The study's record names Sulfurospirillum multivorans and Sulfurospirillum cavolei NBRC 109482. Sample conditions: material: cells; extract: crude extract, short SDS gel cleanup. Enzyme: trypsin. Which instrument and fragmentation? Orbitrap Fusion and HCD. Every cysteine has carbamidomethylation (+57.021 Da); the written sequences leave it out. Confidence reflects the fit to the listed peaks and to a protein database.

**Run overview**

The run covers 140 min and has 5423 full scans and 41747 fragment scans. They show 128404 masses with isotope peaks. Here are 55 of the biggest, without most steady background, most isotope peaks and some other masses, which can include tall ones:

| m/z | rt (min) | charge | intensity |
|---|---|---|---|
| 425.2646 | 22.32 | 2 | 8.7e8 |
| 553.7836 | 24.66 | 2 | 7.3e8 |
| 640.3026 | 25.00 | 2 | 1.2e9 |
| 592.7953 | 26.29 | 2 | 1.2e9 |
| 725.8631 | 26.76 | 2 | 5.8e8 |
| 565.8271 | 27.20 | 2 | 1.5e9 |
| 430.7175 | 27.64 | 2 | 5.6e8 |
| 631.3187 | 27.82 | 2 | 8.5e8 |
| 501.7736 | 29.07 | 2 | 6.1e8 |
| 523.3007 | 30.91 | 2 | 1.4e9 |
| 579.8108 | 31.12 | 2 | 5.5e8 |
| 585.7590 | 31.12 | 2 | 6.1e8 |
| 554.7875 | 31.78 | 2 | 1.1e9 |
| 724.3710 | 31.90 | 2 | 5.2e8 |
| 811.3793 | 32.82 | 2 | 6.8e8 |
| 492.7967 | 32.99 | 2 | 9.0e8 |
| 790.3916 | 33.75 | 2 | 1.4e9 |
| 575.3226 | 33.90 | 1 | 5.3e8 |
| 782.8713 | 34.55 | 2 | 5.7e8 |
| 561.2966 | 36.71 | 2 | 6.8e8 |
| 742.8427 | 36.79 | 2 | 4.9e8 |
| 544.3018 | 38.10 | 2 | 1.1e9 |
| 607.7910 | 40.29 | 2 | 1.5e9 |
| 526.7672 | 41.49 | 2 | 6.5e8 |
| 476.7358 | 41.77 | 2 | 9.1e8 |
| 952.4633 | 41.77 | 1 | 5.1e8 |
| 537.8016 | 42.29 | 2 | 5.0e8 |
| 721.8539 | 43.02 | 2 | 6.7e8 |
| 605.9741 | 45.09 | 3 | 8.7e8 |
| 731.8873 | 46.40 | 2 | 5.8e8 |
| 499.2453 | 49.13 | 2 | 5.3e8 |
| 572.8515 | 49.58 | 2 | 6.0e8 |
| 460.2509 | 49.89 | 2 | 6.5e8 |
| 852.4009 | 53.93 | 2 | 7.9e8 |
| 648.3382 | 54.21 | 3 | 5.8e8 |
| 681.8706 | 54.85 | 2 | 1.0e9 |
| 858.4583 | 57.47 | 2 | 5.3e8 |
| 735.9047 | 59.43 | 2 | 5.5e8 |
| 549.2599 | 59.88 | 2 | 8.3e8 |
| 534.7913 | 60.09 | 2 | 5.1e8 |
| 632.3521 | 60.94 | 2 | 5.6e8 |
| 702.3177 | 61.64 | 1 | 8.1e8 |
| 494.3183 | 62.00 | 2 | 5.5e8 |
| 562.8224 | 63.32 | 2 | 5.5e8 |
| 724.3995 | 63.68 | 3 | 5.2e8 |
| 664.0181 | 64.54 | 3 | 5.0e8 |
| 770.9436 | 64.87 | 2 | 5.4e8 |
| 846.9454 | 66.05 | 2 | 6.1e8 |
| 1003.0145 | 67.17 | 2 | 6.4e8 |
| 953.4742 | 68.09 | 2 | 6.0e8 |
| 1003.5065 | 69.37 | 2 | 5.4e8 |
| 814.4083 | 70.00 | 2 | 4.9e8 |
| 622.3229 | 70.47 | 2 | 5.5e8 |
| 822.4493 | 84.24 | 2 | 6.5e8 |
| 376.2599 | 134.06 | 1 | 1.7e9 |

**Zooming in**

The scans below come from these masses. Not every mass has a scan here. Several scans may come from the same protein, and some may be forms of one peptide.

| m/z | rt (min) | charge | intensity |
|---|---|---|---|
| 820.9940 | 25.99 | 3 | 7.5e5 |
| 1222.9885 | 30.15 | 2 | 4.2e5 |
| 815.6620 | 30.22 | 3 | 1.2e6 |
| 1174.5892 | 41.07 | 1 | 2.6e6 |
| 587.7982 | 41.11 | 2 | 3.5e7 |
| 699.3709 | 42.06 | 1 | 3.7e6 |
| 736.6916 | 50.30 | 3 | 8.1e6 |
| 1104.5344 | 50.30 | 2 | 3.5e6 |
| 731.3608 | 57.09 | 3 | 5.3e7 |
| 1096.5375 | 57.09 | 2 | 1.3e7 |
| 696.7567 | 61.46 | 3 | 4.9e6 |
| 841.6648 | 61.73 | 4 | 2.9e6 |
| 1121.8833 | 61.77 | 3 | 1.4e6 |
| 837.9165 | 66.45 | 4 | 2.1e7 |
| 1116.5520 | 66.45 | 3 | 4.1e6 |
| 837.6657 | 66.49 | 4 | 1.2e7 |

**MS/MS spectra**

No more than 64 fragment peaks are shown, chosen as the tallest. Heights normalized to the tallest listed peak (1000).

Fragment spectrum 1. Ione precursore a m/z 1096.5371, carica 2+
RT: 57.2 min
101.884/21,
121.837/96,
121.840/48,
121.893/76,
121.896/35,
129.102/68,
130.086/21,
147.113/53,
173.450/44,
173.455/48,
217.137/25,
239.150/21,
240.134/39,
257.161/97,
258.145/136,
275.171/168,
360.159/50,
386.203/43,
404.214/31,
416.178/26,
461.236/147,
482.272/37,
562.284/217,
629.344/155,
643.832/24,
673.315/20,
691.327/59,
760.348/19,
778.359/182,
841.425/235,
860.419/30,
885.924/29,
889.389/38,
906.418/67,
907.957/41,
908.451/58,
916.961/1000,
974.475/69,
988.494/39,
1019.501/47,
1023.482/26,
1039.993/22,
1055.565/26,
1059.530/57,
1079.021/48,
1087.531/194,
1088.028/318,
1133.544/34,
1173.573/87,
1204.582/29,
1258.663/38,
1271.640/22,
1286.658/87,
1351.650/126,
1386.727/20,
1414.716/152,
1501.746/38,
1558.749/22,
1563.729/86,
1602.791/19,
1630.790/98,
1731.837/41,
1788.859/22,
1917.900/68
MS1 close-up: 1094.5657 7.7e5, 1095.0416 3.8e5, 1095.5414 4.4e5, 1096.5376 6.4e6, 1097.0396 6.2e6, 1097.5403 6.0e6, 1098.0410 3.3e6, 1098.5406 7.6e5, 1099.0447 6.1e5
Assignment: LMDIRPDFANLQSETGEQK
Est. probability: 99%
Peak assignments:
mz,ion
129.102,y1-H2O+
130.086,y1-NH3+
147.113,y1+
217.137,a2+
257.161,y2-H2O+
258.145,y2-NH3+
275.171,y2+
360.159,b3+
386.203,y3-H2O+
404.214,y3+
416.178,int TGEQ
461.236,y4+
482.272,int DIRP
562.284,y5+
629.344,b5+
643.832,b11++
673.315,y6-H2O+
691.327,y6+
760.348,y7-H2O+
778.359,y7+
841.425,b7+
860.419,y15++
885.924,b16-H2O++
889.389,y8-NH3+
906.418,y8+
907.957,y16-H2O++
908.451,y16-NH3++
916.961,y16++
974.475,y17++
988.494,b8+
1019.501,y9+
1023.482,b18++
1039.993,y18++
1059.530,b9+
1087.531,precursor-H2O++
1088.028,precursor-NH3++
1133.544,y10+
1173.573,b10+
1204.582,y11+
1258.663,a11+
1286.658,b11+
1351.650,y12+
1386.727,a12+
1414.716,b12+
1501.746,b13+
1563.729,y14+
1602.791,a14+
1630.790,b14+
1731.837,b15+
1788.859,b16+
1917.900,b17+

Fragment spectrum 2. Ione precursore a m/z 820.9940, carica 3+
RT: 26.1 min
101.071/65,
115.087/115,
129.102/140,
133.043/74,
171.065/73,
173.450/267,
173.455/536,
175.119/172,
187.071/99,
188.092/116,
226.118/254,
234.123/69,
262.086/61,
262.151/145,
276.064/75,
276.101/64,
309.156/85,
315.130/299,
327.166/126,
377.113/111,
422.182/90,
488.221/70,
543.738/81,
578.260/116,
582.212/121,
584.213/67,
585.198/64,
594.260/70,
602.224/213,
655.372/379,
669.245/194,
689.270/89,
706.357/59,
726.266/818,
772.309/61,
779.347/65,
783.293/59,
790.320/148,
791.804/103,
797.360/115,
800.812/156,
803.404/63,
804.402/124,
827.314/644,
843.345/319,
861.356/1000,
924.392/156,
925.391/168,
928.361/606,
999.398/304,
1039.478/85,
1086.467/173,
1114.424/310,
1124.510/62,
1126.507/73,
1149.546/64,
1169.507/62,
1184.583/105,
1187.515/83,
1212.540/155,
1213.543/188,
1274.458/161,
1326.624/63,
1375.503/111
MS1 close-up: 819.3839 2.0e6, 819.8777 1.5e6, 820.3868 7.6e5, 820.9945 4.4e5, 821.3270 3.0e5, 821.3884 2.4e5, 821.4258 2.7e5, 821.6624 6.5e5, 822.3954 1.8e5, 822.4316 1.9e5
Assignment: M[+15.9949]QFHETAPQTCDATTGSCCSR
Est. probability: 99%
Peak assignments:
mz,ion
101.071,Imm-Q
133.043,Imm-C(cam)
175.119,y1+
187.071,int DA
226.118,int PQ
262.086,int TC
262.151,y2+
276.064,int CD
276.101,b2+
309.156,int PQT-H2O
327.166,int PQT
377.113,int TCD
422.182,y3+
543.738,b9++
582.212,y4+
594.260,b10++
602.224,int PQTCD
669.245,y5+
689.270,b5+
726.266,y6+
772.309,b6-H2O+
790.320,b6+
791.804,y14-H2O++
797.360,b7-CH4SO+
800.812,y14++
827.314,y7+
843.345,b7-H2O+
861.356,b7+
928.361,y8+
999.398,y9+
1086.467,b9+
1114.424,y10+
1169.507,b10-H2O+
1187.515,b10+
1274.458,y11+
1375.503,y12+

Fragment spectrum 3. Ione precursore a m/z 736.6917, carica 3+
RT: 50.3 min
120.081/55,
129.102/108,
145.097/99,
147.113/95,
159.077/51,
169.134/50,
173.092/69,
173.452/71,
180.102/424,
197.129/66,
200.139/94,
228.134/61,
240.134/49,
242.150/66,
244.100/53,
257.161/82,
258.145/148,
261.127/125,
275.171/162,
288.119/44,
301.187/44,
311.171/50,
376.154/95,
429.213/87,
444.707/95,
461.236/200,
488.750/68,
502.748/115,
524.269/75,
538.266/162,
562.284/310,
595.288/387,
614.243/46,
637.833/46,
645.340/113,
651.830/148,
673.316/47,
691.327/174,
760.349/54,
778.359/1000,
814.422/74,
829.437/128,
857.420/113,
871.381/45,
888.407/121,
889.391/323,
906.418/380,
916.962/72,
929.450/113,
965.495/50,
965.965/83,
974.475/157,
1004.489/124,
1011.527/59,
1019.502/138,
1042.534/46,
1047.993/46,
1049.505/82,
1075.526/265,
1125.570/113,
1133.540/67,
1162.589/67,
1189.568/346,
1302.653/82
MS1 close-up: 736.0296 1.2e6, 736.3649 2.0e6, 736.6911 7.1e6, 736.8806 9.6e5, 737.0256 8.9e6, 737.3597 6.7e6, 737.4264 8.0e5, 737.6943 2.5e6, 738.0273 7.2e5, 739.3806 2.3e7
Compared with scan 1, this peptide measures about 15.99 Da heavier. Shared peaks include scan 1's y5+, y6+, y7+, y8+, y9+, y10+, y16++ and y17++. Moved by the same mass: that scan's b3+ to 376.154, b5+ to 645.340, b7+ to 857.420, b8+ to 1004.489, b9+ to 1075.526.
Assignment: LM[+15.9949]DIRPDFANLQSETGEQK
Est. probability: 99%
Peak assignments:
mz,ion
120.081,Imm-F
129.102,y1-H2O+
147.113,y1+
159.077,int TG
197.129,b2-CH4SO+
200.139,int NL-CO
228.134,int NL
242.150,int LQ
257.161,y2-H2O+
258.145,y2-NH3+
261.127,b2+
275.171,y2+
288.119,int ETG
376.154,b3+
429.213,b7++
444.707,y8-H2O++
461.236,y4+
502.748,b8++
538.266,b9++
562.284,y5+
595.288,b10++
645.340,b5+
651.830,b11++
673.316,y6-H2O+
691.327,y6+
760.349,y7-H2O+
778.359,y7+
857.420,b7+
888.407,y8-H2O+
889.391,y8-NH3+
906.418,y8+
916.962,y16++
965.965,y17-NH3++
974.475,y17++
1004.489,b8+
1011.527,b9-CH4SO+
1019.502,y9+
1047.993,y18++
1075.526,b9+
1125.570,b10-CH4SO+
1133.540,y10+
1189.568,b10+
1302.653,b11+

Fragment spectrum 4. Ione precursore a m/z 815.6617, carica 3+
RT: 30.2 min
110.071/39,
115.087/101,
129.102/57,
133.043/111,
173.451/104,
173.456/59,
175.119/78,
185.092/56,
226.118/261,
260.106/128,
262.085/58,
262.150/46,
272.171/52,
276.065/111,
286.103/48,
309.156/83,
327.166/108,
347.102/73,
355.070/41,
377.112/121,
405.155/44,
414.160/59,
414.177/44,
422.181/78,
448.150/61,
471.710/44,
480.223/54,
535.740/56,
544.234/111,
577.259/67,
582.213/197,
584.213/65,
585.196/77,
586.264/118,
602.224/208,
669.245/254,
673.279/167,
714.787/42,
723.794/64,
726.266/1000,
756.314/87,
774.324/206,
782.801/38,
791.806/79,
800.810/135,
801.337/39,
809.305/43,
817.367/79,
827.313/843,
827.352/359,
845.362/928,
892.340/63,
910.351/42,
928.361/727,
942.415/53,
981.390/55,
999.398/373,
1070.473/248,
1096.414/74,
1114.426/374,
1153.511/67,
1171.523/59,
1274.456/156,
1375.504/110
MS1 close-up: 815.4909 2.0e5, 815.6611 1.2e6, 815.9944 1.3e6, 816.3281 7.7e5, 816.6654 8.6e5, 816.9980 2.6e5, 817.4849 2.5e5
Compared with scan 2, this peptide measures about 16.00 Da lighter. Recurring here: that scan's y6+, y7+, y8+, y9+, y10+, y11+, y12+ and y14++. Moved by the same mass: scan 2's b2+ to 260.106, b5+ to 673.279, b6+ to 774.324, b7+ to 845.362, b9+ to 1070.473.
Assignment: MQFHETAPQTCDATTGSCCSR
Est. probability: 99%
Peak assignments:
mz,ion
110.071,Imm-H
133.043,Imm-C(cam)
175.119,y1+
226.118,int PQ
260.106,b2+
262.085,int TC
262.150,y2+
276.065,int CD
309.156,int PQT-H2O
327.166,int PQT
347.102,int CDA
377.112,int TCD
405.155,y3-NH3+
414.160,y7++
414.177,b7-H2O++
422.181,y3+
448.150,int TCDA
471.710,b8++
535.740,b9++
544.234,b4+
577.259,b10-H2O++
582.213,y4+
586.264,b10++
602.224,int PQTCD
669.245,y5+
673.279,b5+
714.787,b12-H2O++
723.794,b12++
726.266,y6+
756.314,b6-H2O+
774.324,b6+
791.806,y14-H2O++
800.810,y14++
809.305,y7-H2O+
817.367,a7+
827.313,y7+
827.352,b7-H2O+
845.362,b7+
910.351,y8-H2O+
928.361,y8+
942.415,b8+
981.390,y9-H2O+
999.398,y9+
1070.473,b9+
1096.414,y10-H2O+
1114.426,y10+
1153.511,b10-H2O+
1171.523,b10+
1274.456,y11+
1375.504,y12+

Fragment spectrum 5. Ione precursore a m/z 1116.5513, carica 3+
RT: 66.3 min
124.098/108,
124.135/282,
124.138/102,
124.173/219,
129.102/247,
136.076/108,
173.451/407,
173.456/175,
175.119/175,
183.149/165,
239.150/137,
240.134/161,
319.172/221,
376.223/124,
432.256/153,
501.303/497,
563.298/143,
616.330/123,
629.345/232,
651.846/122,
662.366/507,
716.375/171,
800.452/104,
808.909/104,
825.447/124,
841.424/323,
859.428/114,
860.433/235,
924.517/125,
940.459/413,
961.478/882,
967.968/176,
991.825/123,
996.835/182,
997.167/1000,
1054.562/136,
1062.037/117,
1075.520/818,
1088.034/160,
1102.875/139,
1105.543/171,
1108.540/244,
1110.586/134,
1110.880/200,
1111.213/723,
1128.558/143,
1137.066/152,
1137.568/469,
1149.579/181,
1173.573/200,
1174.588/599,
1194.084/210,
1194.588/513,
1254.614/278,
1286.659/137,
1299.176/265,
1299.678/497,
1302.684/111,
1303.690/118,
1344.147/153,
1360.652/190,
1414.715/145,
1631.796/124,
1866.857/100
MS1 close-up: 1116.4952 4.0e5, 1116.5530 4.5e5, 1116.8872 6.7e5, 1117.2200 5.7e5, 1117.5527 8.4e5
Compared with scan 1, this peptide measures about 1155.57 Da heavier. The peaks in common include scan 1's b5+, b7+, b10+, b11+ and b12+. Shifted by that mass: that scan's y1+ to 1302.684 (y12+ here).
Assignment: LMDIRPDFANLQSETGEQKVNPSDVMLGSR
Est. probability: 99%
Peak assignments:
mz,ion
175.119,y1+
319.172,y3+
432.256,y4+
563.298,y5+
629.345,b5+
651.846,y12++
662.366,y6+
808.909,y15++
841.424,b7+
859.428,y16++
961.478,y9+
996.835,y27+++
1075.520,y10+
1088.034,y20++
1110.880,precursor-NH3+++
1111.213,precursor-NH3+++ 13C
1128.558,b20-NH3++
1137.066,b20++
1173.573,b10+
1174.588,y11+
1194.084,b21++
1194.588,b21++ 13C
1286.659,b11+
1302.684,y12+
1303.690,y12+ 13C
1414.715,b12+

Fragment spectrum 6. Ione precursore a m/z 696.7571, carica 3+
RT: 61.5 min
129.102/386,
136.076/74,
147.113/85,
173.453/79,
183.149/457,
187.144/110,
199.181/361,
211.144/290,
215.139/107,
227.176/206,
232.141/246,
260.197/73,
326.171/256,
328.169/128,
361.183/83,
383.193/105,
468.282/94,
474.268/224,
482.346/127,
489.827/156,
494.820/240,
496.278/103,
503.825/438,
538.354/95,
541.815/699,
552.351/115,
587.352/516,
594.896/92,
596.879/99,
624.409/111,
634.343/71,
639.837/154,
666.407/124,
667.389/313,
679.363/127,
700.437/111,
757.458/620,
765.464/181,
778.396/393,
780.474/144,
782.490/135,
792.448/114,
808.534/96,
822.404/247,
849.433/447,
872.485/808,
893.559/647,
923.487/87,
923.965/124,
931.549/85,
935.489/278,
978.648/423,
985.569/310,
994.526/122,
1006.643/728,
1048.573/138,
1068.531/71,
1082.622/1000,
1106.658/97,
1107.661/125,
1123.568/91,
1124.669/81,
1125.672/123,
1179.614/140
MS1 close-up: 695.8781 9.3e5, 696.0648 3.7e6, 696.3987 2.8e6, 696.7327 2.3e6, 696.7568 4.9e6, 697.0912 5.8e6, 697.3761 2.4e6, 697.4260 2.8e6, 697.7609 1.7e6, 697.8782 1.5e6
Assignment: IIVRPGEKIPLDGIIIEGR
Est. probability: 50%
Runners-up: IIVRPGEKIPLDGIILEGR (50%)
The sequence fits with Ile and with Leu.
Peak assignments, taking the likeliest candidate:
mz,ion
183.149,int IP-CO
199.181,a2+
211.144,int IP
227.176,b2+
232.141,y2+
326.171,int PLD
361.183,y3+
383.193,int PLDG
468.282,int EKIP
474.268,y4+
482.346,b4+
494.820,b9-H2O++
496.278,int PLDGI
503.825,b9++
541.815,y10++
552.351,b10++
587.352,y5+
666.407,b12++
700.437,y6+
757.458,y7+
765.464,b7+
872.485,y8+
893.559,b8+
931.549,y17++
978.648,a9+
985.569,y9+
1006.643,b9+
1082.622,y10+

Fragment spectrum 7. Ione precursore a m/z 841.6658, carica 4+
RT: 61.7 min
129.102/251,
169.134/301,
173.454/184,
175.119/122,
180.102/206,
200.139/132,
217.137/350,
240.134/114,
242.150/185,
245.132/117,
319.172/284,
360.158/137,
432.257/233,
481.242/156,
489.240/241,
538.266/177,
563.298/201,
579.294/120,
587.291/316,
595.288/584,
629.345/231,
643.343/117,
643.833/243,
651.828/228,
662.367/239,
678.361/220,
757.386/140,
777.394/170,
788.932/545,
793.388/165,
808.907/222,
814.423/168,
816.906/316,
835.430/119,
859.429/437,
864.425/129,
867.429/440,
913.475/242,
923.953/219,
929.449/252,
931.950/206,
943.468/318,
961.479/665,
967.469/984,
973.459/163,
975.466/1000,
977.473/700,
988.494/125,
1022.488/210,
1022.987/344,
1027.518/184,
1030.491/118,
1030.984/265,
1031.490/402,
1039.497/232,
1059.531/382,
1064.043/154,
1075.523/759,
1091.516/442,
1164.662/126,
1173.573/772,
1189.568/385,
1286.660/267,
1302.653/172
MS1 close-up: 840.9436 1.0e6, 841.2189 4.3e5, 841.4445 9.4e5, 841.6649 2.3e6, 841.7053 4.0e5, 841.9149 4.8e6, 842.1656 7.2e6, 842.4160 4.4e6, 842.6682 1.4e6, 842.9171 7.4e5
Against scan 5, the neutral mass is about 16.00 Da heavier. Shared peaks include scan 5's b5+, b10+, b11+, y1+, y3+ and y4+. Shifted by that mass, divided by the ion's charge: that scan's y5+ to 579.294, y6+ to 678.361, y9+ to 977.473, y10+ to 1091.516, y15++ to 816.906.
Assignment: LMDIRPDFANLQSETGEQKVNPSDVM[+15.9949]LGSR
Est. probability: 98%
Peak assignments:
mz,ion
175.119,y1+
217.137,a2+
242.150,int LQ
245.132,b2+
319.172,y3+
360.158,b3+
432.257,y4+
489.240,y9++
579.294,y5+
587.291,b10++
629.345,b5+
643.833,b11++
678.361,y6+
793.388,y7+
816.906,y15++
835.430,y16-CH4SO++
867.429,y16++
913.475,y9-CH4SO+
931.950,y17++
943.468,y18-CH4SO++
975.466,y18++
977.473,y9+
988.494,b8+
1027.518,y10-CH4SO+
1030.491,y19-H2O++
1030.984,y19-NH3++
1031.490,y19-NH3++ 13C
1039.497,y19++
1059.531,b9+
1091.516,y10+
1173.573,b10+
1286.660,b11+

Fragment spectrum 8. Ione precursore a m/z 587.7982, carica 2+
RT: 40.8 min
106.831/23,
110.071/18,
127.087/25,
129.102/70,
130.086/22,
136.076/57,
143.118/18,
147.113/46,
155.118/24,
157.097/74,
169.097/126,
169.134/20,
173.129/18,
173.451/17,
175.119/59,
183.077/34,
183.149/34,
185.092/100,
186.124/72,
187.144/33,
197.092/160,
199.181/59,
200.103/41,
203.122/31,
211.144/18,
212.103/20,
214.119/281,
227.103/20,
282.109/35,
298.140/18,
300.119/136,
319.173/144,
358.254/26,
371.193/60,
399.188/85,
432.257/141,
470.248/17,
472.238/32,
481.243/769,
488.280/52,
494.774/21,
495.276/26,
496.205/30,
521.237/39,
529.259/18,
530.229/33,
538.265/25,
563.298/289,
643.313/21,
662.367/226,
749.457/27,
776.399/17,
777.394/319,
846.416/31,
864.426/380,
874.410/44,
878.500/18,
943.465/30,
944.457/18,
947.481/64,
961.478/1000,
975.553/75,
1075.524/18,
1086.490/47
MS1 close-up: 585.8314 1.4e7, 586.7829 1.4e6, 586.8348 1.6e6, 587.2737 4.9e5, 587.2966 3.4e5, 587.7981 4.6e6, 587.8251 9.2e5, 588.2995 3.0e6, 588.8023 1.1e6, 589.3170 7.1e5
Compared with scan 5, the neutral mass is about 2173.05 Da lighter. Recurring here: scan 5's y1+, y3+, y4+, y5+, y6+, y9+ and y10+.
Assignment: VNPSDVMLGSR
Est. probability: 99%
Peak assignments:
mz,ion
157.097,int PS-CO
175.119,y1+
185.092,int PS
186.124,a2+
197.092,b2-NH3+
212.103,int NP
214.119,b2+
282.109,int PSD-H2O
300.119,int PSD
319.173,y3+
399.188,int PSDV
432.257,y4+
472.238,y9-H2O++
481.243,y9++
496.205,b5-NH3+
529.259,y10-H2O++
530.229,int PSDVM
538.265,y10++
563.298,y5+
643.313,int PSDVML
662.367,y6+
777.394,y7+
846.416,y8-H2O+
864.426,y8+
943.465,y9-H2O+
944.457,y9-NH3+
961.478,y9+
1075.524,y10+

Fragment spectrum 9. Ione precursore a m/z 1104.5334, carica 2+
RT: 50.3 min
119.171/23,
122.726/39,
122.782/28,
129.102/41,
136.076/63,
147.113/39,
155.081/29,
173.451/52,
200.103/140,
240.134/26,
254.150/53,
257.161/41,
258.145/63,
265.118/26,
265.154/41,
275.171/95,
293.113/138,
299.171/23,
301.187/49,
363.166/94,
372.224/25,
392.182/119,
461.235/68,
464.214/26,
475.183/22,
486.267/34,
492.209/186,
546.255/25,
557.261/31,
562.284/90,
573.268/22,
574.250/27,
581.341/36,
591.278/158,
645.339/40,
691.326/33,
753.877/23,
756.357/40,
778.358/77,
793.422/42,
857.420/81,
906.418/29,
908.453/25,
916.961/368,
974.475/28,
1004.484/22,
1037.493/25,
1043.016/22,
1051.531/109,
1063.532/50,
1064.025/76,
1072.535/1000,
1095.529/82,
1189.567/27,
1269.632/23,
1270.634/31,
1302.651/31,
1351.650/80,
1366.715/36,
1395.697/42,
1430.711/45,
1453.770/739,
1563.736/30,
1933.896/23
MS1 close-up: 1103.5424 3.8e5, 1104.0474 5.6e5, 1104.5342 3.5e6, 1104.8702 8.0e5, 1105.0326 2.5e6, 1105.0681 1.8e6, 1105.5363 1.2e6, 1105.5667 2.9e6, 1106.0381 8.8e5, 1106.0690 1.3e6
Same neutral mass as scan 3, in a different charge state and at about the same time. Recurring here: scan 3's y2+, y4+, y5+, y6+, y7+, y8+, y16++ and y17++.
Assignment: LM[+15.9949]DIRPDFANLQSETGEQK
Est. probability: 99%
Peak assignments:
mz,ion
129.102,y1-H2O+
147.113,y1+
257.161,y2-H2O+
258.145,y2-NH3+
275.171,y2+
299.171,int ANL
461.235,y4+
562.284,y5+
581.341,b5-CH4SO+
645.339,b5+
691.326,y6+
778.358,y7+
793.422,b7-CH4SO+
857.420,b7+
906.418,y8+
908.453,y16-NH3++
916.961,y16++
974.475,y17++
1004.484,b8+
1072.535,precursor-CH4SO++
1095.529,precursor-H2O++
1189.567,b10+
1302.651,b11+
1351.650,y12+
1366.715,b12-CH4SO+
1430.711,b12+
1563.736,y14+
1933.896,b17+

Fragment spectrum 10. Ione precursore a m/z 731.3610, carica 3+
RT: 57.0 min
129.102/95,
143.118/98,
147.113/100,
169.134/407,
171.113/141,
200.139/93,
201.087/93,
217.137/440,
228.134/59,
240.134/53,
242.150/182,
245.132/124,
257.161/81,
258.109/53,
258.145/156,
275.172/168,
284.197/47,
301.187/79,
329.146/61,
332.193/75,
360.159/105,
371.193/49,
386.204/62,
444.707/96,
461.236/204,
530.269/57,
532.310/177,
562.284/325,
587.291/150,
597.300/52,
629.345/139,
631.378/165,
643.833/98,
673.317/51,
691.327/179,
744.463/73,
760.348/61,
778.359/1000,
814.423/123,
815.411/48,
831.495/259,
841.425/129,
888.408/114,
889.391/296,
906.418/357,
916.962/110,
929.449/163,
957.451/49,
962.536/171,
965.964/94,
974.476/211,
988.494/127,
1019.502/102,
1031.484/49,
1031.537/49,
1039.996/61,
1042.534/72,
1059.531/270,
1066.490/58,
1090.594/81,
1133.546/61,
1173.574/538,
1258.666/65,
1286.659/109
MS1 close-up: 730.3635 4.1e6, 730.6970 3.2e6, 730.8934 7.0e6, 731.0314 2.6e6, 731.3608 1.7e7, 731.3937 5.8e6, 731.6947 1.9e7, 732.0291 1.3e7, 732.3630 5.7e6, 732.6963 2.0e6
Same neutral mass as scan 1, in a different charge state and at about the same time. Shared peaks include that scan's y6+, y7+, y8+, y9+, y10+, y16++, y17++ and y18++.
Assignment: LMDIRPDFANLQSETGEQK
Est. probability: 99%
Peak assignments:
mz,ion
129.102,y1-H2O+
147.113,y1+
200.139,int NL-CO
217.137,a2+
228.134,int NL
242.150,int LQ
245.132,b2+
257.161,y2-H2O+
258.109,int EQ
258.145,y2-NH3+
275.172,y2+
360.159,b3+
386.204,y3-H2O+
444.707,y8-H2O++
461.236,y4+
530.269,b9++
562.284,y5+
587.291,b10++
629.345,b5+
643.833,b11++
673.317,y6-H2O+
691.327,y6+
760.348,y7-H2O+
778.359,y7+
841.425,b7+
888.408,y8-H2O+
889.391,y8-NH3+
906.418,y8+
916.962,y16++
965.964,y17-NH3++
974.476,y17++
988.494,b8+
1019.502,y9+
1031.484,y18-NH3++
1031.537,a9+
1039.996,y18++
1059.531,b9+
1133.546,y10+
1173.574,b10+
1258.666,a11+
1286.659,b11+

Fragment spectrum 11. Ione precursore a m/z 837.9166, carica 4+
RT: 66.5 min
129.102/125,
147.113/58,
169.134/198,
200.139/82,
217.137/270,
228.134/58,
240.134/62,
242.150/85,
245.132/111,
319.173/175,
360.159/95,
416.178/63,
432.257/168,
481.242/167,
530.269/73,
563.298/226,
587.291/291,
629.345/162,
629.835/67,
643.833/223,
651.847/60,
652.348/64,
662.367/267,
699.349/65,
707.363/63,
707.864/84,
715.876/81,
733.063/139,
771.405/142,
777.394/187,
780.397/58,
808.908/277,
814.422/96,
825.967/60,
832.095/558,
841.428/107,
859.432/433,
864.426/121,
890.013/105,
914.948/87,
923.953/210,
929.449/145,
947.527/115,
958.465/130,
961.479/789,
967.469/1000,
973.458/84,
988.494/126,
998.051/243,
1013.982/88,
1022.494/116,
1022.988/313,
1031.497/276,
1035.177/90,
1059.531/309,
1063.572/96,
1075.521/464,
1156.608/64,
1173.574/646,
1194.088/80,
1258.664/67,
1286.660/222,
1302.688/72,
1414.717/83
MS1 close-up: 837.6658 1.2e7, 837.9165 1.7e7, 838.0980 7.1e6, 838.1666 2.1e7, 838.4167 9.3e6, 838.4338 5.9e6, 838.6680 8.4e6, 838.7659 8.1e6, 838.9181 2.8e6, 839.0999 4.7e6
Assignment: LMDIRPDFANLQSETGEQKVNPSDVMLGSR with an M+1 precursor
Est. probability: 99%
Peak assignments:
mz,ion
200.139,int NL-CO
217.137,a2+
228.134,int NL
242.150,int LQ
245.132,b2+
319.173,y3+
360.159,b3+
416.178,int TGEQ
432.257,y4+
481.242,y9++
530.269,b9++
563.298,y5+
587.291,b10++
629.345,b5+
643.833,b11++
651.847,y12++
652.348,y12++ 13C
662.367,y6+
699.349,b12-NH3++
707.363,y13-NH3++
707.864,b12++
715.876,y13++
777.394,y7+
780.397,y14++
808.908,y15++
841.428,b7+
859.432,y16++
864.426,y8+
914.948,y17-H2O++
923.953,y17++
958.465,y18-H2O++
961.479,y9+
967.469,y18++
988.494,b8+
1022.494,y19-H2O++
1022.988,y19-NH3++
1031.497,y19++
1035.177,y28+++
1059.531,b9+
1075.521,y10+
1173.574,b10+
1194.088,b21++
1258.664,a11+
1286.660,b11+
1302.688,y12+
1414.717,b12+

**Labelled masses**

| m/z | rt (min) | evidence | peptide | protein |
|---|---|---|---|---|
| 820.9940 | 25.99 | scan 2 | M[+15.9949]QFHETAPQTCDATTGSCCSR | P-type Zn(2+) transporter (A0AA86E1Y7) |
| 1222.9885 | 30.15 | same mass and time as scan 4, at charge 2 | MQFHETAPQTCDATTGSCCSR | P-type Zn(2+) transporter (A0AA86E1Y7) |
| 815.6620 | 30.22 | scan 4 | MQFHETAPQTCDATTGSCCSR | P-type Zn(2+) transporter (A0AA86E1Y7) |
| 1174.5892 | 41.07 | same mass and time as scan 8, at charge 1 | VNPSDVMLGSR | P-type Zn(2+) transporter (A0AA86E1Y7) |
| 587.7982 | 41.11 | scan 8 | VNPSDVMLGSR | P-type Zn(2+) transporter (A0AA86E1Y7) |
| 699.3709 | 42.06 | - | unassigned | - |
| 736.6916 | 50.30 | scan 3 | LM[+15.9949]DIRPDFANLQSETGEQK | P-type Zn(2+) transporter (A0AA86E1Y7) |
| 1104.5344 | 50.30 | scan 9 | LM[+15.9949]DIRPDFANLQSETGEQK | P-type Zn(2+) transporter (A0AA86E1Y7) |
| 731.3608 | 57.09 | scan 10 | LMDIRPDFANLQSETGEQK | P-type Zn(2+) transporter (A0AA86E1Y7) |
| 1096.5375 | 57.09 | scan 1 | LMDIRPDFANLQSETGEQK | P-type Zn(2+) transporter (A0AA86E1Y7) |
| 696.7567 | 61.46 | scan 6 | IIVRPGEKIPLDGIIIEGR (I or L uncertain) | P-type Zn(2+) transporter (A0AA86E1Y7) |
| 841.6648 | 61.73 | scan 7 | LMDIRPDFANLQSETGEQKVNPSDVM[+15.9949]LGSR | P-type Zn(2+) transporter (A0AA86E1Y7) |
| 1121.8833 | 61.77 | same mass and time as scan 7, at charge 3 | LMDIRPDFANLQSETGEQKVNPSDVM[+15.9949]LGSR | P-type Zn(2+) transporter (A0AA86E1Y7) |
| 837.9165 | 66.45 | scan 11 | LMDIRPDFANLQSETGEQKVNPSDVMLGSR with an M+1 precursor | P-type Zn(2+) transporter (A0AA86E1Y7) |
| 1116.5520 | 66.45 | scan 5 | LMDIRPDFANLQSETGEQKVNPSDVMLGSR | P-type Zn(2+) transporter (A0AA86E1Y7) |
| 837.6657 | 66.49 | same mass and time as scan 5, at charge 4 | LMDIRPDFANLQSETGEQKVNPSDVMLGSR | P-type Zn(2+) transporter (A0AA86E1Y7) |

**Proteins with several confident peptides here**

- Scans 1, 2, 3, 4, 5, 6, 7, 8, 9, 10 and 11: 5 peptides of P-type Zn(2+) transporter (SMUL_1016, A0AA86E1Y7). These scans cover residues 1-21 and 159-207 of its 663 residues.